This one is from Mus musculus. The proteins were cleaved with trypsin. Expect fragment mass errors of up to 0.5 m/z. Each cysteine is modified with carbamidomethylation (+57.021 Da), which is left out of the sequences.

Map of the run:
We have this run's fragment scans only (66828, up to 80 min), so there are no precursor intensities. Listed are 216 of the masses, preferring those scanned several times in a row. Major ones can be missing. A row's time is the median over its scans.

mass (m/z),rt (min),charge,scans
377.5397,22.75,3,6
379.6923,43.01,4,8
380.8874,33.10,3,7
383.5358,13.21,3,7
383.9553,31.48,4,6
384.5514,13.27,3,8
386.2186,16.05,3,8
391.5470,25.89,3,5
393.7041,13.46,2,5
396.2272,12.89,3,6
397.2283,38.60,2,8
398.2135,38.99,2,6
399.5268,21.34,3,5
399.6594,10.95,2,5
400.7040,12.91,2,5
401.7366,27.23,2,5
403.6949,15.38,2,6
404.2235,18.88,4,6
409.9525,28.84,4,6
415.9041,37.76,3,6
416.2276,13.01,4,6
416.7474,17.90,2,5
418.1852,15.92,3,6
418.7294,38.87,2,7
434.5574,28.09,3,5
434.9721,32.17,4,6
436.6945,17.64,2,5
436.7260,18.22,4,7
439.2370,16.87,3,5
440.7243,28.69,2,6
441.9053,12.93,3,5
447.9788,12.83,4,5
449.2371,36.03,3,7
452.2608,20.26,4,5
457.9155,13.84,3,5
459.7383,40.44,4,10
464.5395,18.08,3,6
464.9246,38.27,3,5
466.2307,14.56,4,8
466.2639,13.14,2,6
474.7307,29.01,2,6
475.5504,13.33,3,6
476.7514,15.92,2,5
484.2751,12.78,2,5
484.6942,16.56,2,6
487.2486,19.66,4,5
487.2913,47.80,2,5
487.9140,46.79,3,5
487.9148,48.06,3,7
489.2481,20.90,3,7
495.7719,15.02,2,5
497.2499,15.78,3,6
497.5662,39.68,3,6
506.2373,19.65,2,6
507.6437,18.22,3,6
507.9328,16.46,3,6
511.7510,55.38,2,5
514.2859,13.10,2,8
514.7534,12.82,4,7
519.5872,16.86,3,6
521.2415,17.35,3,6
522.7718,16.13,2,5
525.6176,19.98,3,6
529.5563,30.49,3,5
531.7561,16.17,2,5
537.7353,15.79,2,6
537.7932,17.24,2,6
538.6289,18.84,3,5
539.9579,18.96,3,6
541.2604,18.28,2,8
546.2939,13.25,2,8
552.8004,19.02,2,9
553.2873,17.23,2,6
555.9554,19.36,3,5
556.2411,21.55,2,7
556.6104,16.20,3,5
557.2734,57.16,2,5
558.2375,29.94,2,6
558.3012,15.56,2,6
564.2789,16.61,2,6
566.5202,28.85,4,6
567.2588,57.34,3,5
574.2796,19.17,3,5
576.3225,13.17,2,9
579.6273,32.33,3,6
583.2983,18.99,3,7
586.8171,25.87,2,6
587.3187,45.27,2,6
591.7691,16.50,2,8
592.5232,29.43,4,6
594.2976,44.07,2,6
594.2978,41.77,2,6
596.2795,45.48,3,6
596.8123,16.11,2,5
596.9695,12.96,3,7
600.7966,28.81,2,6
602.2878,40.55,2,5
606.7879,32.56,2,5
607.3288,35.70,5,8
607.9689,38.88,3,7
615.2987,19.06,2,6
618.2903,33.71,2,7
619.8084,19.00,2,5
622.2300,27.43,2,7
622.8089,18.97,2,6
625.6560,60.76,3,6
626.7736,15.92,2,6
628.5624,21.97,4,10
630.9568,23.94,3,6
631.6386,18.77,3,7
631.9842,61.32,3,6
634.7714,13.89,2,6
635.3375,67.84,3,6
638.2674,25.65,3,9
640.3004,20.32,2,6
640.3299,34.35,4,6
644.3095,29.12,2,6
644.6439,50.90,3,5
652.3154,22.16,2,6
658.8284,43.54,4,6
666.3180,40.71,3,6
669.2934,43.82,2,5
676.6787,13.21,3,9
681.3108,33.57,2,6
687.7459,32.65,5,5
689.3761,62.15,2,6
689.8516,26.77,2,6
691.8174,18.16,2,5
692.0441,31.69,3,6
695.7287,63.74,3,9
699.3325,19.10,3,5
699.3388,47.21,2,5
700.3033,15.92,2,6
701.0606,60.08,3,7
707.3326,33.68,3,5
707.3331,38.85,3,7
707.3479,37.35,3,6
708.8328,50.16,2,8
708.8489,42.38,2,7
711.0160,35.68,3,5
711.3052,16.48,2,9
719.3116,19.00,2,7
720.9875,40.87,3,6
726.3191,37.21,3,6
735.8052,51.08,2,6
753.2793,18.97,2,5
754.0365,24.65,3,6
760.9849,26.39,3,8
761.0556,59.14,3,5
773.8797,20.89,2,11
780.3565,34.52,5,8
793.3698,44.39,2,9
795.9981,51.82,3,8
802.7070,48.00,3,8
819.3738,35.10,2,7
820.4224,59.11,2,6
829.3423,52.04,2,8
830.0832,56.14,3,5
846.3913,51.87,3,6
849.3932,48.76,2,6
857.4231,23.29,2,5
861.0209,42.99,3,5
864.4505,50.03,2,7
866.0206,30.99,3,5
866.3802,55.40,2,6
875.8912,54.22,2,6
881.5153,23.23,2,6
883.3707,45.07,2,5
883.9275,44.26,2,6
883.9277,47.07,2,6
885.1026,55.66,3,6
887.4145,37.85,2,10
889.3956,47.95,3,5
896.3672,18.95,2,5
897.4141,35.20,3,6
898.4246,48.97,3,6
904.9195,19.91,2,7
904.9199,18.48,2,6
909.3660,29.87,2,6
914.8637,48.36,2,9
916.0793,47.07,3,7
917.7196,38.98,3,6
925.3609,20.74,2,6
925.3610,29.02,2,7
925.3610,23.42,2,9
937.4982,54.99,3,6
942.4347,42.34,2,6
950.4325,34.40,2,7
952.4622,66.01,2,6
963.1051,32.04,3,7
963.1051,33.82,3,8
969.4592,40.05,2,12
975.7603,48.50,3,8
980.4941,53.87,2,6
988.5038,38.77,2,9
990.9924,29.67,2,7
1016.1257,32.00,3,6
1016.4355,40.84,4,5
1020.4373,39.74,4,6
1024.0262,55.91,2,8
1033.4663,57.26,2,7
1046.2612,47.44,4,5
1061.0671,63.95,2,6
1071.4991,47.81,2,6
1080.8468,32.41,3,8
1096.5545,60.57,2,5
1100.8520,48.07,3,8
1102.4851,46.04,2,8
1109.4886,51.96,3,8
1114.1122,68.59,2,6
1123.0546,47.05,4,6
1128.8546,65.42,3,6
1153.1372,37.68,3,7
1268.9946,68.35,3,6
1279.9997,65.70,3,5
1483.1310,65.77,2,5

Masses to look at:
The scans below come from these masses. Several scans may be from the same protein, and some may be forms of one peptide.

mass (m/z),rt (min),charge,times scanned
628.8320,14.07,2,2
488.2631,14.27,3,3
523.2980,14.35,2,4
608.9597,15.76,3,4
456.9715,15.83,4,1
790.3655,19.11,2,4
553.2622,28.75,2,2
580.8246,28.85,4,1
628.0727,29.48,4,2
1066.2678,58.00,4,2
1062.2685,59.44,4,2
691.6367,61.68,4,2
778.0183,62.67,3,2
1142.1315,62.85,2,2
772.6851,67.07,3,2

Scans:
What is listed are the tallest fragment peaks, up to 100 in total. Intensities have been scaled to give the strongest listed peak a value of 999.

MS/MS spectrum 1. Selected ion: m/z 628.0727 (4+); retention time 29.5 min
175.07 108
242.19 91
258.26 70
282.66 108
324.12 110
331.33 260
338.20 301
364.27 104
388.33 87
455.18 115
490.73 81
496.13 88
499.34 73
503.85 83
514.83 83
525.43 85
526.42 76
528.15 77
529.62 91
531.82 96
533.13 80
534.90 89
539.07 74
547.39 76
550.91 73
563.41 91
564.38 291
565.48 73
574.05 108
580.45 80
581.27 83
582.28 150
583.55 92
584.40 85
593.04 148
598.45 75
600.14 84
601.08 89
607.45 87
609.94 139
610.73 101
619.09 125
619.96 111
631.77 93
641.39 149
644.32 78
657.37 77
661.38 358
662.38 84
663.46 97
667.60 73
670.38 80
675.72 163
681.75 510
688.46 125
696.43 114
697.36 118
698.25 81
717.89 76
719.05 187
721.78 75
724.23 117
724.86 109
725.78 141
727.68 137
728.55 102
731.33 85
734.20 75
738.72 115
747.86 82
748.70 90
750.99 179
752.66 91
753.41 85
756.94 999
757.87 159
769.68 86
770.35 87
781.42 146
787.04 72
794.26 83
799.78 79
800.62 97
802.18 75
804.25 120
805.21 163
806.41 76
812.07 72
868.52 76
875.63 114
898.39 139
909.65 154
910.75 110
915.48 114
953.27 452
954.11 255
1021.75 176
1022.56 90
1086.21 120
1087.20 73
Likeliest peptide: IKPEHSEKLGERDDTIPPEYR (99%)
From: Calpastatin (Cast, P51125)
Ions assigned: y(19) 3+ (756.94) | y(17) 3+ or b(18) 3+ (681.75) | y(16) 2+ (953.27) | y(5) (661.38) | y(2) (338.20) | y(4) (564.38) | y(17) 2+ (1021.75) | y(15) 2+ (909.65) | y(18) 2+ (1086.21) | y(7) (875.63) | y(1) (175.07) | b(9) 2+ (531.82) | b(2) (242.19) | y(5) iso1 (662.38) | y(5)-NH3 (644.32) | b(15) 2+ (868.52) | y(4)-NH3 (547.39) | y(4) iso1 (565.48)

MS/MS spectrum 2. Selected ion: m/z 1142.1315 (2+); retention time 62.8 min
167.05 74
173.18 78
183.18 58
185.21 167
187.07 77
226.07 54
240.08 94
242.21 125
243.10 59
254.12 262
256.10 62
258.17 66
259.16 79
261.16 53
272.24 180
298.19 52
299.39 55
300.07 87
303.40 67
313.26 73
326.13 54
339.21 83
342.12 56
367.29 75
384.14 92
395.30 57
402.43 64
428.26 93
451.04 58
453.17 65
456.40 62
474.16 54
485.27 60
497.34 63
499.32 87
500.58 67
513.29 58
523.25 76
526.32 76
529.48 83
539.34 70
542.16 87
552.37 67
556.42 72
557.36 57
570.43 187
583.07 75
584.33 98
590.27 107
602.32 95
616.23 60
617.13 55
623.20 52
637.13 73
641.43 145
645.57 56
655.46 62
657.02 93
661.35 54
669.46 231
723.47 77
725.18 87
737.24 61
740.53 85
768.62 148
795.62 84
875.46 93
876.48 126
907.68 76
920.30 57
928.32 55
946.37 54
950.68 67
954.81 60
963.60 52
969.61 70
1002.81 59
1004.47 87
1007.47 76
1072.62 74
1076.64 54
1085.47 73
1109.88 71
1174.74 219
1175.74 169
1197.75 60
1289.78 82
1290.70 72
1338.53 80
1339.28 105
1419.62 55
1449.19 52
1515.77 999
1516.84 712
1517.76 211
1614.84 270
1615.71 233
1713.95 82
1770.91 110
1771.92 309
Likeliest peptide: LASLKGVVPEDAVETLAGSLGTR (99%)
From: Calpastatin (Cast, P51125)
Ions assigned: y(15) (1515.77) | y(15) iso1 (1516.84) | y(16) (1614.84) | b(3)-H2O (254.12) | y(16) iso1 (1615.71) | b(7) (669.46) | y(12) (1174.74) | b(6) (570.43) | b(3) (272.24) | y(12) iso1 (1175.74) | b(2) (185.21) | b(8) (768.62) | a(7) (641.43) | y(18) (1770.91) | y(6) (590.27) | y(9) (875.46) | y(4)-H2O (428.26) | y(10) (1004.47) | a(8) (740.53) | y(17) (1713.95) | y(13) (1289.78) | y(2)-NH3 (259.16) | b(4)-H2O (367.29) | y(13) iso1 (1290.70) | y(2)-H2O (258.17) | b(5) (513.29) | y(7) (661.35)

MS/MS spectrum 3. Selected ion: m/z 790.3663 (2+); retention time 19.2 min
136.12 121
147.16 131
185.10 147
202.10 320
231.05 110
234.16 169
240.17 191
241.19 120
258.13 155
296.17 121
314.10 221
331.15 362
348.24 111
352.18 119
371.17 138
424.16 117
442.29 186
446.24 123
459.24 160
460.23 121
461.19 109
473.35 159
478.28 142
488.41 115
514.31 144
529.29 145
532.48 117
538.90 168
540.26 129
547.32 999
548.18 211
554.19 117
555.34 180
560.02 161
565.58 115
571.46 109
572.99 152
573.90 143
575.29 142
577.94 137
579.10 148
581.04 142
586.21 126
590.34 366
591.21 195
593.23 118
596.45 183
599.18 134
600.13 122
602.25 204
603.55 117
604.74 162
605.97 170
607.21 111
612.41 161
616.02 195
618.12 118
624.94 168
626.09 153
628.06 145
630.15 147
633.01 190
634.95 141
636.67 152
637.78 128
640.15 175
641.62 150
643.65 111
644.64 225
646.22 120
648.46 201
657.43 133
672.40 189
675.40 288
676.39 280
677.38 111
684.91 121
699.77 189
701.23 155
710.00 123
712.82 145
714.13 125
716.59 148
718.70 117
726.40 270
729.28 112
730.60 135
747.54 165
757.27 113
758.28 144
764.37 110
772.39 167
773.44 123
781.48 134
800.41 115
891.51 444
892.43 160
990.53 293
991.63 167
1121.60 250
Likeliest peptide: SNEQMVSEKPSESK (99%)
From: Calpastatin (Cast, P51125)
Ions assigned: y(5) (547.32) | y(8) (891.51) | b(5) (590.34) | b(3) (331.15) | b(2) (202.10) | y(9) (990.53) | y(6) (675.40) | y(10) (1121.60) | b(3)-NH3 (314.10) | y(5) iso1 (548.18) | b(4)-NH3 (442.29) | y(2) (234.16) | y(9) iso1 (991.63) | y(8) iso1 (892.43) | b(4) (459.24) | b(2)-NH3 (185.10) | y(5)-H2O (529.29) | precursor-H2O 2+ (781.48) | y(6)-H2O (657.43) | y(1) (147.16)

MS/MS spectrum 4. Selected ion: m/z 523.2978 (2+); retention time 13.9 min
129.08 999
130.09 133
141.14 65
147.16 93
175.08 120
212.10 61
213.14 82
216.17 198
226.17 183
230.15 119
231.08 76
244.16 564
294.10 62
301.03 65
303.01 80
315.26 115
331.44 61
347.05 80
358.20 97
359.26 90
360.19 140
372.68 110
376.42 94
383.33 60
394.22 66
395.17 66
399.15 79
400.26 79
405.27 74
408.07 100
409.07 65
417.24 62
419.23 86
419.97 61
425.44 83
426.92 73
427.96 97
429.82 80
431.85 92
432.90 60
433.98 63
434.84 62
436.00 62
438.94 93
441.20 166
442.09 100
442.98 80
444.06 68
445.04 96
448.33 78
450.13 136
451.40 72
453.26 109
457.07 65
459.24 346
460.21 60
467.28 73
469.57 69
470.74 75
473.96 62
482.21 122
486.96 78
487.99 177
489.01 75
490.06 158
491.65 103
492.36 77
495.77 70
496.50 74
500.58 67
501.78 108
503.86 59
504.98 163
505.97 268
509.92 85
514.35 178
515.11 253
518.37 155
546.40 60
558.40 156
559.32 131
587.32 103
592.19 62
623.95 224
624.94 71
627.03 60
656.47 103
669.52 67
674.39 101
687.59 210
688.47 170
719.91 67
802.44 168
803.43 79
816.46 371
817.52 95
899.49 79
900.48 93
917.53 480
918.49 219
Likeliest peptide: KTEEVSKPK (99%)
From: Calpastatin (Cast, P51125)
Ions assigned: y(1)-H2O (129.08) | y(2) (244.16) | y(8) (917.53) | y(7) (816.46) | y(4) (459.24) | y(8) iso1 (918.49) | y(2)-H2O (226.17) | precursor-H2O 2+ (514.35) | b(7) (802.44) | y(5) (558.40) | b(2) (230.15) | b(5) (587.32) | b(6) (674.39) | y(7) iso1 (817.52) | y(1) (147.16) | y(8)-NH3 (900.48) | b(2)-NH3 (213.14) | b(7) iso1 (803.43) | b(2)-H2O (212.10)

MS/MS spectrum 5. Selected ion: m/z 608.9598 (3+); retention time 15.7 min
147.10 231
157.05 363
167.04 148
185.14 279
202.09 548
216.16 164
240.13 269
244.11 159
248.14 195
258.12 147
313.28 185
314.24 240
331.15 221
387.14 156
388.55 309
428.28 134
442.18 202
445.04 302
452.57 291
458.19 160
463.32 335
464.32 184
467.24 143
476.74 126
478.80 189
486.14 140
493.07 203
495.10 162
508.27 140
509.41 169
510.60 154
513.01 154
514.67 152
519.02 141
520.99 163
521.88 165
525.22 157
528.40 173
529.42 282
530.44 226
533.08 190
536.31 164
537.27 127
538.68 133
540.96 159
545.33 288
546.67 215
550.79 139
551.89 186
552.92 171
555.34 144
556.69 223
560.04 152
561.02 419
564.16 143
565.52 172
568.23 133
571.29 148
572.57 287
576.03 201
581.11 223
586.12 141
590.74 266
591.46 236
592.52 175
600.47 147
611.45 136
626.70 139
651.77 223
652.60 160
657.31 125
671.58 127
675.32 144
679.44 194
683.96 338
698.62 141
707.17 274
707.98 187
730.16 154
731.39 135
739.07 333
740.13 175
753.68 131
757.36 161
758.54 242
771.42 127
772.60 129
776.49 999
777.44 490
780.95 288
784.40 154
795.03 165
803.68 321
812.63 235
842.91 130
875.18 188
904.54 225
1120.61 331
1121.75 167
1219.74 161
Against scan 3, this peptide measures about 245.14 Da heavier. The peaks in common include scan 3's b(2), b(3) and y(1).
Likeliest peptide: SNEQM(ox)VSEKPSESKTK (99%)
From: Calpastatin (Cast, P51125)
Ions assigned: y(7) (776.49) | b(2) (202.09) | y(7) iso1 (777.44) | y(10) 2+ (561.02) | y(12) 2+ (683.96) | y(4) (463.32) | y(13)-H2O 2+ (739.07) | y(10) (1120.61) | y(14) 2+ (812.63) | y(1) (147.10) | y(8) (904.54) | b(3) (331.15) | b(4)-NH3 (442.18) | y(2) (248.14) | y(6) (679.44) | y(10) iso1 (1121.75) | y(11) (1219.74) | b(9) 2+ (525.22)

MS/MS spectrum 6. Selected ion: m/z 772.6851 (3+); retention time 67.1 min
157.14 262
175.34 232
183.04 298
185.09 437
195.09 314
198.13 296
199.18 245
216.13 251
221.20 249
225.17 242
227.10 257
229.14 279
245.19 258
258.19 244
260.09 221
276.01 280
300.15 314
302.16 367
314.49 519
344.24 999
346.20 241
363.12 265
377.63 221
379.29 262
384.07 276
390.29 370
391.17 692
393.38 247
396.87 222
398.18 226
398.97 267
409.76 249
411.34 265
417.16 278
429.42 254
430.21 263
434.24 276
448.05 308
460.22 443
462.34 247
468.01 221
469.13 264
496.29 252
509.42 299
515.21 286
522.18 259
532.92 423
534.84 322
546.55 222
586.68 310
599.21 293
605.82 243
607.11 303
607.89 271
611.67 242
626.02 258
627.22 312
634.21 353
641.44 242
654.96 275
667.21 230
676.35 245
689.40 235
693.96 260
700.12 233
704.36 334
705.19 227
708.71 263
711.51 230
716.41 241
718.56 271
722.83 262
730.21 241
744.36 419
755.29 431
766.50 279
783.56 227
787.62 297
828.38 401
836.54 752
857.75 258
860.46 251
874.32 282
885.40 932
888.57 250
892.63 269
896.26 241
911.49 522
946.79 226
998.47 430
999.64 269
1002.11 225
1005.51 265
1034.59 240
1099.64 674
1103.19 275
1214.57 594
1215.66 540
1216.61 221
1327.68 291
Likeliest peptide: SGMDAALDDLIDTLGGHEDTNR (99%)
From: Calpastatin (Cast, P51125)
Ions assigned: y(8) (885.40) | b(4) (391.17) | y(10) (1099.64) | y(11) (1214.57) | y(11) iso1 (1215.66) | y(9) (998.47) | y(7) (828.38) | y(3) (390.29) | y(5) (634.21) | y(12) (1327.68) | b(6)-H2O (515.21) | y(16) 2+ (892.63) | y(9) iso1 (999.64) | b(20)-H2O 2+ (1005.51) | a(4) (363.12) | y(1)-H2O (157.14) | b(14) 2+ (716.41)

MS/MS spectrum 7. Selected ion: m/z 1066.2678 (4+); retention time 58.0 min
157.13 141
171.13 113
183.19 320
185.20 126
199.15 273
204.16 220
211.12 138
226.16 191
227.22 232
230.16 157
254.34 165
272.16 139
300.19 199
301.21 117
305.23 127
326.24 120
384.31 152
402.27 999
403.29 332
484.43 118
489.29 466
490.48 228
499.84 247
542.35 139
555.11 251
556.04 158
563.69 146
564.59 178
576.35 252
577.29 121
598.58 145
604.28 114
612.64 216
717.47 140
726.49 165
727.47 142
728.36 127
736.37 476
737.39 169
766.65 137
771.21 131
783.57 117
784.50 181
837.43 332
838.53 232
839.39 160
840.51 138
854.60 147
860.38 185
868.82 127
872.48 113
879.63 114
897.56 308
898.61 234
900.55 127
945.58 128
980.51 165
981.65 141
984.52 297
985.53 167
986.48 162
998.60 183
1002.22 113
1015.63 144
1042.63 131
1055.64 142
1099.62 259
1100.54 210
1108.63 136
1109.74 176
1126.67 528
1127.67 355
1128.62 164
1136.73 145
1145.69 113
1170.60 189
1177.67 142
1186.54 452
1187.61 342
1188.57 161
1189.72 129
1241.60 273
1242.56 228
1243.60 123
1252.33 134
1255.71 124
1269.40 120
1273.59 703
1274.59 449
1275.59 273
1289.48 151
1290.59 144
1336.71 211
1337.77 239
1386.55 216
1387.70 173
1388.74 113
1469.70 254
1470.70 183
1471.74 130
Likeliest peptide: LLEKNEGITQPLPDSPKPM(ox)GTDQAIDALSSDFTCSSPTGK (99%)
From: Calpastatin (Cast, P51125)
Ions assigned: y(4) (402.27) | y(12) (1273.59) | b(10) (1126.67) | y(7) (736.37) | y(5) (489.29) | y(11) (1186.54) | y(12) iso1 (1274.59) | b(10) iso1 (1127.67) | y(11) iso1 (1187.61) | y(4) iso1 (403.29) | y(8) (837.43) | b(8) (897.56) | y(9) (984.52) | y(10) (1099.62) | y(6) (576.35) | b(9) 2+ (499.84) | b(2) (227.22) | y(2) (204.16) | y(13) (1386.55) | b(12) or b(25)-H2O 2+ (1336.71) | y(10) iso1 (1100.54) | b(9) (998.60) | b(7) (784.50) | y(13) iso1 (1387.70) | y(7) iso1 (737.39) | y(9) iso1 (985.53) | y(4)-H2O (384.31) | b(24) 2+ (1289.48) | b(13) 2+ (717.47) | b(10)-H2O (1108.63) | y(3) (305.23) | y(6) iso1 (577.29) | b(4) (484.43)

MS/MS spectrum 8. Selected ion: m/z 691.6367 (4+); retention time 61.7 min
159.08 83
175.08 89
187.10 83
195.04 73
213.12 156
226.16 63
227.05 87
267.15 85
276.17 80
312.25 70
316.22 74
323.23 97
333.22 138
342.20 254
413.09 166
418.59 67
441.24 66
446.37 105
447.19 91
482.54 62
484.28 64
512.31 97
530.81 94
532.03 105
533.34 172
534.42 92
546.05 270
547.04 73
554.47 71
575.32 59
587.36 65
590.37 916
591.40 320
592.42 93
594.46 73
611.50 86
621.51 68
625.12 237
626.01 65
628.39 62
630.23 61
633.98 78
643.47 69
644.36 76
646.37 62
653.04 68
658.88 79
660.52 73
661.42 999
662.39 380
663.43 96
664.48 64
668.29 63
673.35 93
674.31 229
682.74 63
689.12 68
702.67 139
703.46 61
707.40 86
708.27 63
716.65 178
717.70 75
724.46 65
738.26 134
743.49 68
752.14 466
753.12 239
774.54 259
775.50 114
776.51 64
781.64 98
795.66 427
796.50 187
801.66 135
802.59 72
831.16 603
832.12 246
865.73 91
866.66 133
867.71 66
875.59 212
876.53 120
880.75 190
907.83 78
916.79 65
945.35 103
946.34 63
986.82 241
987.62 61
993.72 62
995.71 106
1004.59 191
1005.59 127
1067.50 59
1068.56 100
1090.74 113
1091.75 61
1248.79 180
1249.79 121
Against scan 2, this peptide measures about 480.27 Da heavier. Shared peaks include scan 2's y(6), y(7), y(9) and y(10). Moved by the same mass: scan 2's b(5) to 993.72 (b(10) here), b(8) to 1248.79 (b(13) here).
Likeliest peptide: SAPPKLASLKGVVPEDAVETLAGSLGTR (99%)
From: Calpastatin (Cast, P51125)
Ions assigned: y(7) (661.42) | y(6) (590.37) | b(17) 2+ (831.16) | b(16) 2+ (795.66) | y(7) iso1 (662.39) | y(6) iso1 (591.40) | y(8) (774.54) | b(20)-H2O 2+ (986.82) | b(13) 2+ (625.12) | y(9) (875.59) | y(10) (1004.59) | b(18) 2+ (880.75) | b(13) (1248.79) | y(5) (533.34) | y(3) (333.22) | b(15) 2+ (738.26) | y(10) iso1 (1005.59) | b(13) iso1 (1249.79) | y(9) iso1 (876.53) | y(8) iso1 (775.50) | b(20) 2+ (995.71) | y(4) (446.37) | b(19) 2+ (945.35) | b(14) 2+ (673.35) | y(1) (175.08) | y(5) 2+ (267.15) | b(2) (159.08) | y(2) (276.17) | y(7)-NH3 (644.36) | y(3)-NH3 (316.22) | b(6) (594.46) | y(7)-H2O (643.47) | b(10) (993.72)

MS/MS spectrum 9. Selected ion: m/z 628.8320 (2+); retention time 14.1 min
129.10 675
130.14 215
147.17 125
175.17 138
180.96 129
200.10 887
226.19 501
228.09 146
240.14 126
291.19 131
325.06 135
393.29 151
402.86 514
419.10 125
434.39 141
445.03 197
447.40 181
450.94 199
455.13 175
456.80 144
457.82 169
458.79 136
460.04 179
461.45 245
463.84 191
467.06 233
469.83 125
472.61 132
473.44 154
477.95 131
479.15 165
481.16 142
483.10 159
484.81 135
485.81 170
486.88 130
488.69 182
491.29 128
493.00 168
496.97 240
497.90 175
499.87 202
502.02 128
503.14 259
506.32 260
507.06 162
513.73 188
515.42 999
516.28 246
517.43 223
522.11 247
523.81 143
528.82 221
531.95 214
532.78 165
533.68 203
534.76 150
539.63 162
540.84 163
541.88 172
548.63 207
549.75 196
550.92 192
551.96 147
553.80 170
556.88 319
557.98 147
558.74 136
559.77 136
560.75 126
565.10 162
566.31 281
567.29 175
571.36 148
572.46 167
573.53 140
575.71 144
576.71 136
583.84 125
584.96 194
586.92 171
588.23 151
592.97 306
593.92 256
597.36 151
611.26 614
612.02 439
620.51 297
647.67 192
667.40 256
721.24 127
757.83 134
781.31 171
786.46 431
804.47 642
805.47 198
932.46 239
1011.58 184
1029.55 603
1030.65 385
Likeliest peptide: NLPKHTSSTGSK (99%)
From: Calpastatin (Cast, P51125)
Ions assigned: y(10) 2+ (515.42) | a(2) (200.10) | y(1)-H2O (129.10) | y(8) (804.47) | y(10) (1029.55) | y(8) 2+ (402.86) | y(10) iso1 (1030.65) | y(6) (566.31) | y(7) (667.40) | y(9) (932.46) | y(8) iso1 (805.47) | y(10)-H2O (1011.58) | b(2) (228.09) | y(3) (291.19) | y(1) (147.17)

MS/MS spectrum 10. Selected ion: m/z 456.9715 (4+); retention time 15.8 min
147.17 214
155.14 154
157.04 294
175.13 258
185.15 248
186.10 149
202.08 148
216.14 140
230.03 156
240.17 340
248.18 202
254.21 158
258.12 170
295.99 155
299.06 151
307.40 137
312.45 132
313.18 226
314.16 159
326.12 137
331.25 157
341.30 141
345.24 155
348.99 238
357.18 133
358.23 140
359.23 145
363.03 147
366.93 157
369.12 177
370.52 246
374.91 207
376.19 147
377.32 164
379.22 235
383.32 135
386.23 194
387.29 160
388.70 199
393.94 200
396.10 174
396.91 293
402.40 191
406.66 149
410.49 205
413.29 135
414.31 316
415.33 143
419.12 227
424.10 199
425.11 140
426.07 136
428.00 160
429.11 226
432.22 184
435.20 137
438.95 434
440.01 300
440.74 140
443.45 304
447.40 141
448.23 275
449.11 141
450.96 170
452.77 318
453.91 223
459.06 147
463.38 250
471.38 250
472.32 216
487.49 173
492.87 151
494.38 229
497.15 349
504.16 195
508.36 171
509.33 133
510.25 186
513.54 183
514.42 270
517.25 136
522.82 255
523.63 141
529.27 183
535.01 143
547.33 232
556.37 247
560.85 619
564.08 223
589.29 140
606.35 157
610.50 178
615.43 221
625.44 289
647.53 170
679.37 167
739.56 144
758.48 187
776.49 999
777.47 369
Same neutral mass as scan 5, at another charge and at about the same time. Shared peaks include scan 5's b(2), y(1), y(2), y(4), y(6), y(7) and y(10) 2+.
Likeliest peptide: SNEQM(ox)VSEKPSESKTK (99%)
From: Calpastatin (Cast, P51125)
Ions assigned: y(7) (776.49) | y(10) 2+ (560.85) | y(7) iso1 (777.47) | y(4) (463.38) | y(1) (147.17) | y(2) (248.18) | y(11) 2+ (610.50) | y(6) (679.37) | b(5) (606.35) | b(2) (202.08) | b(4) (459.06) | y(3) (376.19)

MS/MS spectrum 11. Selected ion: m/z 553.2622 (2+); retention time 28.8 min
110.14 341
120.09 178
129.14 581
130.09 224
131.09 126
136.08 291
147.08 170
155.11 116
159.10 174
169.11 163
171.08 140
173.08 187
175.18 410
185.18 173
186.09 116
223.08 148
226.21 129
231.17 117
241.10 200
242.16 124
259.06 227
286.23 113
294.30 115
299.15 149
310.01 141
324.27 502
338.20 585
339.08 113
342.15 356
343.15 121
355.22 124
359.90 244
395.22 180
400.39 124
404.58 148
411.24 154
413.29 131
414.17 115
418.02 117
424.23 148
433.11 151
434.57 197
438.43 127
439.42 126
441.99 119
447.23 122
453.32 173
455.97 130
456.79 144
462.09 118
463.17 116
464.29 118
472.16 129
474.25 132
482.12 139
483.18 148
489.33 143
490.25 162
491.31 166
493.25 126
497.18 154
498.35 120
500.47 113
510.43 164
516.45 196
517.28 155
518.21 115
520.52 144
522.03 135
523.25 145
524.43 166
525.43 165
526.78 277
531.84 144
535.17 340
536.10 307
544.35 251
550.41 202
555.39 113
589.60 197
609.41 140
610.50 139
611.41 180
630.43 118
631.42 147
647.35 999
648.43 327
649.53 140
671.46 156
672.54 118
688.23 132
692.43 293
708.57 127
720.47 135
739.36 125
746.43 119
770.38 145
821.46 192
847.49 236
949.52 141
Likeliest peptide: EETVPPDYR (99%)
From: Calpastatin (Cast, P51125)
Ions assigned: y(5) (647.35) | y(2) (338.20) | y(5) 2+ (324.27) | y(1) (175.18) | b(3)-H2O (342.15) | y(5) iso1 (648.43) | Imm-Y (136.08) | precursor-H2O 2+ (544.35) | y(7) (847.49) | b(2) (259.06) | b(2)-H2O (241.10) | y(3) (453.32) | y(6) (746.43) | a(2) (231.17)

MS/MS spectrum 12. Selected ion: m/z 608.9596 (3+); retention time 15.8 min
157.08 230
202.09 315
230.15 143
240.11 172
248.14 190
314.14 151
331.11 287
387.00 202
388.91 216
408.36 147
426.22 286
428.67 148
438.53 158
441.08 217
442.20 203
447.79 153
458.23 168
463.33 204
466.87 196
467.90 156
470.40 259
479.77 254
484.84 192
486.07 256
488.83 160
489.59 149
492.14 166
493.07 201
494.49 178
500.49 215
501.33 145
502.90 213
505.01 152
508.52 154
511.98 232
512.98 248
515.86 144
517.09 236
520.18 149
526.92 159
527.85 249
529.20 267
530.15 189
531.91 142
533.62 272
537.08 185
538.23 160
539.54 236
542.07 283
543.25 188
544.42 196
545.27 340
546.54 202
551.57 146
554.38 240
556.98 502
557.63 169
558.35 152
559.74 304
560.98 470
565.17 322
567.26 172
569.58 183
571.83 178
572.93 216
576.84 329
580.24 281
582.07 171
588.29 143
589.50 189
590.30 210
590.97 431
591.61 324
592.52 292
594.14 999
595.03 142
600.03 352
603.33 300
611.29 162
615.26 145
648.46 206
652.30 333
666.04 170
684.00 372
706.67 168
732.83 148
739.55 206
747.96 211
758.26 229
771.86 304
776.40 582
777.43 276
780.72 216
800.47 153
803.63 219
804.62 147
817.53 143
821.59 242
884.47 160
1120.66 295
Same neutral mass as scan 10, at another charge and at about the same time. Recurring here: that scan's b(2), y(2), y(4), y(7) and y(10) 2+.
Likeliest peptide: SNEQM(ox)VSEKPSESKTK (99%)
From: Calpastatin (Cast, P51125)
Ions assigned: y(7) (776.40) | y(10) 2+ (560.98) | y(12) 2+ (684.00) | b(2) (202.09) | precursor-H2O 3+ (603.33) | y(10) (1120.66) | b(3) (331.11) | y(7) iso1 (777.43) | y(13) 2+ (747.96) | y(4) (463.33) | y(2) (248.14) | b(3)-NH3 (314.14) | y(2)-H2O or b(4) 2+ (230.15)

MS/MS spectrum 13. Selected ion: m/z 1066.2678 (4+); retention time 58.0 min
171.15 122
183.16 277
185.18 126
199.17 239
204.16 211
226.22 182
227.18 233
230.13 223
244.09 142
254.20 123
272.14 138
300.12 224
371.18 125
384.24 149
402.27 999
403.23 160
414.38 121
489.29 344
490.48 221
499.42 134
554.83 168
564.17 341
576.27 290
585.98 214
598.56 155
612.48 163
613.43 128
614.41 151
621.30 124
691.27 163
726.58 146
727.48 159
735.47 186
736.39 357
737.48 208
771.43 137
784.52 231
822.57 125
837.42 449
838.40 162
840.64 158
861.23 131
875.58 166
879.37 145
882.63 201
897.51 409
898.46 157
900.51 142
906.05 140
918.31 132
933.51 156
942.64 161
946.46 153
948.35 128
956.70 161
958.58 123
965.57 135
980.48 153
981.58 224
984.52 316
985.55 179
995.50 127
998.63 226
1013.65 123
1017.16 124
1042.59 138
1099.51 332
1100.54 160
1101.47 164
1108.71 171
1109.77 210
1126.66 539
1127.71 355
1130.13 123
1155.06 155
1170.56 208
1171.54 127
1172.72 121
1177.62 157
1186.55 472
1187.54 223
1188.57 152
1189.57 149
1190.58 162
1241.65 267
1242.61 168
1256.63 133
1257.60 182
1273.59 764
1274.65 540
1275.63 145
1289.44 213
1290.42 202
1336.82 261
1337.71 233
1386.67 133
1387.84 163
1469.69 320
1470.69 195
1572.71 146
Same precursor as scan 7 and at about the same time. Shared peaks include that scan's y(6), y(7), y(8), y(9), y(10), y(11), y(12) and y(13).
Likeliest peptide: LLEKNEGITQPLPDSPKPM(ox)GTDQAIDALSSDFTCSSPTGK (99%)
From: Calpastatin (Cast, P51125)
Ions assigned: y(4) (402.27) | y(12) (1273.59) | y(12) iso1 (1274.65) | b(10) (1126.66) | y(11) (1186.55) | y(8) (837.42) | b(8) (897.51) | y(7) (736.39) | b(10) iso1 (1127.71) | y(5) (489.29) | b(10) 2+ (564.17) | y(10) (1099.51) | y(9) (984.52) | y(6) (576.27) | b(12) (1336.82) | a(2) (199.17) | b(2) (227.18) | b(12) iso1 (1337.71) | b(7) (784.52) | b(9) (998.63) | b(9)-NH3 (981.58) | y(11) iso1 (1187.54) | b(24) 2+ (1289.44) | y(2) (204.16) | y(7) iso1 (737.48) | y(9) iso1 (985.55) | b(11) 2+ (612.48) | y(8) iso1 (838.40) | y(10) iso1 (1100.54) | y(4) iso1 (403.23) | b(6) (727.48) | b(8) iso1 (898.46) | y(4)-H2O (384.24) | y(15) (1572.71) | y(13) (1386.67)

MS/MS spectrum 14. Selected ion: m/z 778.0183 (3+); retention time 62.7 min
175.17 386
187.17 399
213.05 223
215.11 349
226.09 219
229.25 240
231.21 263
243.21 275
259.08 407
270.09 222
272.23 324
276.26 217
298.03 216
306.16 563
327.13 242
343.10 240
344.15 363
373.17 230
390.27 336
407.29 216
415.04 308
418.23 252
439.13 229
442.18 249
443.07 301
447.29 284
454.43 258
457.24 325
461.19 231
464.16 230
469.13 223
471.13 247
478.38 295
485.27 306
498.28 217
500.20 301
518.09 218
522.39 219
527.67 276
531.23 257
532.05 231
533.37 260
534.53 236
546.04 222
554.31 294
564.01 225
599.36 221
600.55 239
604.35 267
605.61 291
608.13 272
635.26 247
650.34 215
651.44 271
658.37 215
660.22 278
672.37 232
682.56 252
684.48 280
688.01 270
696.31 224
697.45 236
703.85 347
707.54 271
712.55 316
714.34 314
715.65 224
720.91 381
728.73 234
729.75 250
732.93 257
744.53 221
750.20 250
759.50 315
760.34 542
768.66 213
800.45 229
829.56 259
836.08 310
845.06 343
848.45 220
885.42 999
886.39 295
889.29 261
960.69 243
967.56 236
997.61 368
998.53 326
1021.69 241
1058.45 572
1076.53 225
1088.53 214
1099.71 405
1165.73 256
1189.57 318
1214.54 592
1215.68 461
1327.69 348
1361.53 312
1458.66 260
Compared with scan 6, the neutral mass is about 16.00 Da heavier. Shared peaks include scan 6's y(3), y(8), y(9), y(10), y(11) and y(12). Moved by the same mass: that scan's b(4) to 407.29.
Likeliest peptide: SGM(ox)DAALDDLIDTLGGHEDTNR (99%)
From: Calpastatin (Cast, P51125)
Ions assigned: y(8) (885.42) | y(11) (1214.54) | y(11) iso1 (1215.68) | y(10) (1099.71) | y(1) (175.17) | y(13) 2+ (720.91) | y(12) (1327.69) | y(3) (390.27) | y(9) (998.53) | y(2)-NH3 (272.23) | y(15) 2+ (836.08) | y(8) iso1 (886.39) | b(6)-H2O (531.23) | b(4) (407.29)

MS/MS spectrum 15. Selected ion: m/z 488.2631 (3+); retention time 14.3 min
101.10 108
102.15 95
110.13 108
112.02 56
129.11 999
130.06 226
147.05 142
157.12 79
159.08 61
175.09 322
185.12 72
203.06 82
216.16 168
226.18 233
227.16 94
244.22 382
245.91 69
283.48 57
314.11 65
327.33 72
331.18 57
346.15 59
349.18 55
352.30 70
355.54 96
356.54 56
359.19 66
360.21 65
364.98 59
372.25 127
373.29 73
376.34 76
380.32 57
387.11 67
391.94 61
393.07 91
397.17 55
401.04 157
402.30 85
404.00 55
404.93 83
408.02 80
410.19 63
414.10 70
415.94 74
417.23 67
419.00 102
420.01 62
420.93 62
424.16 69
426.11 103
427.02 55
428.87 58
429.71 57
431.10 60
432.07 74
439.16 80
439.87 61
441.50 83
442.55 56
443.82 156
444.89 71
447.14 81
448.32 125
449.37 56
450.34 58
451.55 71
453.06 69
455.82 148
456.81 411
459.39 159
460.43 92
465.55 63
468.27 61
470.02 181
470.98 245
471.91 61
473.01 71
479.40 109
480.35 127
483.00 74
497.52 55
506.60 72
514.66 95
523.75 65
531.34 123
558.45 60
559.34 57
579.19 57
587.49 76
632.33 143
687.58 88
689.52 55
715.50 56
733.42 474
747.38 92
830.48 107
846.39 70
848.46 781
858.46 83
Compared with scan 4, this peptide measures about 417.19 Da heavier. Shared peaks include scan 4's y(1), y(2) and y(5).
Likeliest peptide: DSSKKTEEVSKPK (99%)
From: Calpastatin (Cast, P51125)
Ions assigned: y(1)-H2O (129.11) | y(2) (244.22) | a(2) (175.09) | y(2)-H2O (226.18) | y(4) or y(8) 2+ (459.39) | y(1) (147.05) | y(3) (372.25) | y(6) (687.58) | b(2) (203.06) | y(5) (558.45)

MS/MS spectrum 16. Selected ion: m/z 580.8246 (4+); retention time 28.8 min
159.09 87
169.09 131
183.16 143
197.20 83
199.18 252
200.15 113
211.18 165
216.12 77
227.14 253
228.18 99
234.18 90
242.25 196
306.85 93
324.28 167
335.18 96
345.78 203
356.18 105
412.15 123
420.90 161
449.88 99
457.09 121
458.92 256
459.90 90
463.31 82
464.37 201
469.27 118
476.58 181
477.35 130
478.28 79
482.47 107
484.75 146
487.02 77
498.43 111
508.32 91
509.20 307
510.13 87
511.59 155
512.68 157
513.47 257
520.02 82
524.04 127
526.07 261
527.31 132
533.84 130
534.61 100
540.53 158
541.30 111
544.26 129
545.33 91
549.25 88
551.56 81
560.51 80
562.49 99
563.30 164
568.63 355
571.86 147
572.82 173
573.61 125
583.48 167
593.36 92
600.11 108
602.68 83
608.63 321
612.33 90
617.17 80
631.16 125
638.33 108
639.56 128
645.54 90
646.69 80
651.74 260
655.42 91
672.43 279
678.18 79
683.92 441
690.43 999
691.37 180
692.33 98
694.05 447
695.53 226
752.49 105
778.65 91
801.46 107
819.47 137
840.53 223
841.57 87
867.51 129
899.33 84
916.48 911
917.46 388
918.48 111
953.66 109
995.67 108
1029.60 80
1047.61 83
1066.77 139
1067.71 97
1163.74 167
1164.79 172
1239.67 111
Likeliest peptide: LKPAKDKDGKPLLPEPEETSK (99%)
From: Calpastatin (Cast, P51125)
Ions assigned: y(6) (690.43) | y(8) (916.48) | y(19) 3+ or b(13)-H2O 2+ (694.05) | y(8) iso1 (917.46) | y(6)-H2O (672.43) | y(4) (464.37) | b(2) (242.25) | y(6) iso1 (691.37) | y(10) 2+ (571.86) | y(7) (819.47) | y(11) (1239.67) | b(9) (953.66) | y(7)-H2O (801.46) | y(3) (335.18) | y(5) (593.36) | y(2) (234.18) | y(9) (1029.60) | y(2)-H2O (216.12)

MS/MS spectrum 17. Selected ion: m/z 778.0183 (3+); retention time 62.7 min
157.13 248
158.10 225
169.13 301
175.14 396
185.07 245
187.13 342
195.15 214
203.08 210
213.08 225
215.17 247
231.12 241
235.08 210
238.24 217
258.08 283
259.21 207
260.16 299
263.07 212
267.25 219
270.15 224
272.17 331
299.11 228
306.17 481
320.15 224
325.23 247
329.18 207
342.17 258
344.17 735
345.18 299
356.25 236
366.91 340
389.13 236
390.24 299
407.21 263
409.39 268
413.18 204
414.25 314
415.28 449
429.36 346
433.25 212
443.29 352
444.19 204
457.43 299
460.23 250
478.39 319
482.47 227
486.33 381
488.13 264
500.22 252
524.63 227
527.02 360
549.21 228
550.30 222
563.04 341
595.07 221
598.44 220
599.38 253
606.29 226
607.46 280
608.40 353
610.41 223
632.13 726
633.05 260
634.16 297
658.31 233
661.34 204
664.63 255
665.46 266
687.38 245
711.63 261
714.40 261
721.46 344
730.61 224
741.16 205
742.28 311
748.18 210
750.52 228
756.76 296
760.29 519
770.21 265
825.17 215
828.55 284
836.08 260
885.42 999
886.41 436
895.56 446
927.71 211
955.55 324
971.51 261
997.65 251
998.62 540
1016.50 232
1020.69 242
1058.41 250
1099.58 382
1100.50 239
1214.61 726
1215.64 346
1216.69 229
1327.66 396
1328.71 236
The same precursor as scan 14 and at about the same time. Shared peaks include that scan's y(1), y(3), y(8), y(9), y(10), y(11), y(12) and y(15) 2+.
Likeliest peptide: SGM(ox)DAALDDLIDTLGGHEDTNR (99%)
From: Calpastatin (Cast, P51125)
Ions assigned: y(8) (885.42) | y(11) (1214.61) | y(9) (998.62) | y(8) iso1 (886.41) | y(1) (175.14) | y(12) (1327.66) | y(10) (1099.58) | y(12) 3+ or y(8) 2+ (443.29) | y(11) iso1 (1215.64) | y(3) (390.24) | y(7) (828.55) | b(4) (407.21) | y(15) 2+ (836.08) | y(12) 2+ (664.63) | b(5)-H2O (460.23) | y(1)-H2O (157.13) | y(10) iso1 (1100.50) | b(4)-H2O (389.13) | y(12) iso1 (1328.71) | b(6) (549.21)

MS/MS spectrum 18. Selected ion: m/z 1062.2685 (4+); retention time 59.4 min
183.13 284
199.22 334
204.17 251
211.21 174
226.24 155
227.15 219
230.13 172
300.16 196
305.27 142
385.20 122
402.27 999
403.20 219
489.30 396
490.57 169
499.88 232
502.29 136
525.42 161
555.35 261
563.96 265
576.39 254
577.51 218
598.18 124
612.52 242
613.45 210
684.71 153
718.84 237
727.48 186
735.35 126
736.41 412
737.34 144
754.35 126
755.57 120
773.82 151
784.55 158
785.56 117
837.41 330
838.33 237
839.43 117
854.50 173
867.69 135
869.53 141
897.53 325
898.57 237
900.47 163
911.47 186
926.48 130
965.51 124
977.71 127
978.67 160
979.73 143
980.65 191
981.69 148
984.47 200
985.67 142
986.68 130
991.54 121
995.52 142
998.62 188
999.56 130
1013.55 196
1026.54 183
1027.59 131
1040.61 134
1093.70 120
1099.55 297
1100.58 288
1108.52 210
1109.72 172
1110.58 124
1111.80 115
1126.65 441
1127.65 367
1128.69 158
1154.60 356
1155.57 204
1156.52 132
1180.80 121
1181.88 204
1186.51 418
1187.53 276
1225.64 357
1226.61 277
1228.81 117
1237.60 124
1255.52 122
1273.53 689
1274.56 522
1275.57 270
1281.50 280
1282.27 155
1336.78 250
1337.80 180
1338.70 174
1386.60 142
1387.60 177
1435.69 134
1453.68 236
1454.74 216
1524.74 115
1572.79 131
Compared with scan 7, this peptide measures about 16.00 Da lighter. Shared peaks include that scan's y(6), y(7), y(8), y(9), y(10), y(11), y(12) and y(13). Shifted by that mass, divided by the ion's charge: that scan's b(24) 2+ to 1281.50.
Likeliest peptide: LLEKNEGITQPLPDSPKPMGTDQAIDALSSDFTCSSPTGK (99%)
From: Calpastatin (Cast, P51125)
Ions assigned: y(4) (402.27) | y(12) (1273.53) | y(12) iso1 (1274.56) | b(10) (1126.65) | y(11) (1186.51) | y(7) (736.41) | y(5) (489.30) | b(10) iso1 (1127.65) | a(2) (199.22) | y(8) (837.41) | b(8) (897.53) | y(10) (1099.55) | b(24) 2+ (1281.50) | y(11) iso1 (1187.53) | b(10) 2+ (563.96) | y(6) (576.39) | y(2) (204.17) | b(12) (1336.78) | b(11) 2+ (612.52) | b(8) iso1 (898.57) | b(9) 2+ (499.88) | b(2) (227.15) | y(4) iso1 (403.20) | b(22) 2+ (1181.88) | y(9) (984.47) | b(9) (998.62) | b(6) (727.48) | b(7) (784.55) | y(7) iso1 (737.34) | y(13) (1386.60) | y(3) (305.27) | y(9) iso1 (985.67) | a(8) (869.53) | y(15) (1572.79) | b(9) iso1 (999.56) | y(4)-NH3 (385.20) | y(12)-H2O (1255.52)

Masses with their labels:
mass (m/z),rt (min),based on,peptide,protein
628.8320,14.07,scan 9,NLPKHTSSTGSK,Cast
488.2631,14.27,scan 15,DSSKKTEEVSKPK,Cast
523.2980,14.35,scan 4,KTEEVSKPK,Cast
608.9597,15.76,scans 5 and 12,SNEQM(ox)VSEKPSESKTK,Cast
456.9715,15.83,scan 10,SNEQM(ox)VSEKPSESKTK,Cast
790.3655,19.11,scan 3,SNEQMVSEKPSESK,Cast
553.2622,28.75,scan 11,EETVPPDYR,Cast
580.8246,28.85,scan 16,LKPAKDKDGKPLLPEPEETSK,Cast
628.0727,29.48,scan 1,IKPEHSEKLGERDDTIPPEYR,Cast
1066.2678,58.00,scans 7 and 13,LLEKNEGITQPLPDSPKPM(ox)GTDQAIDALSSDFTCSSPTGK,Cast
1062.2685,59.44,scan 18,LLEKNEGITQPLPDSPKPMGTDQAIDALSSDFTCSSPTGK,Cast
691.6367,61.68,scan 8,SAPPKLASLKGVVPEDAVETLAGSLGTR,Cast
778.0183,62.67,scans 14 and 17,SGM(ox)DAALDDLIDTLGGHEDTNR,Cast
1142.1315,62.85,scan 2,LASLKGVVPEDAVETLAGSLGTR,Cast
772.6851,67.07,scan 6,SGMDAALDDLIDTLGGHEDTNR,Cast

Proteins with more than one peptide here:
- Scans 1, 2, 3, 4, 5, 6, 7, 8, 9, 10, 11, 12, 13, 14, 15, 16, 17 and 18: 12 peptides of Calpastatin (Cast, P51125). These scans cover residues 143-154, 165-180, 232-253, 289-328, 421-441, 495-522, 552-560, 677-697 and 768-780 of its 788 residues.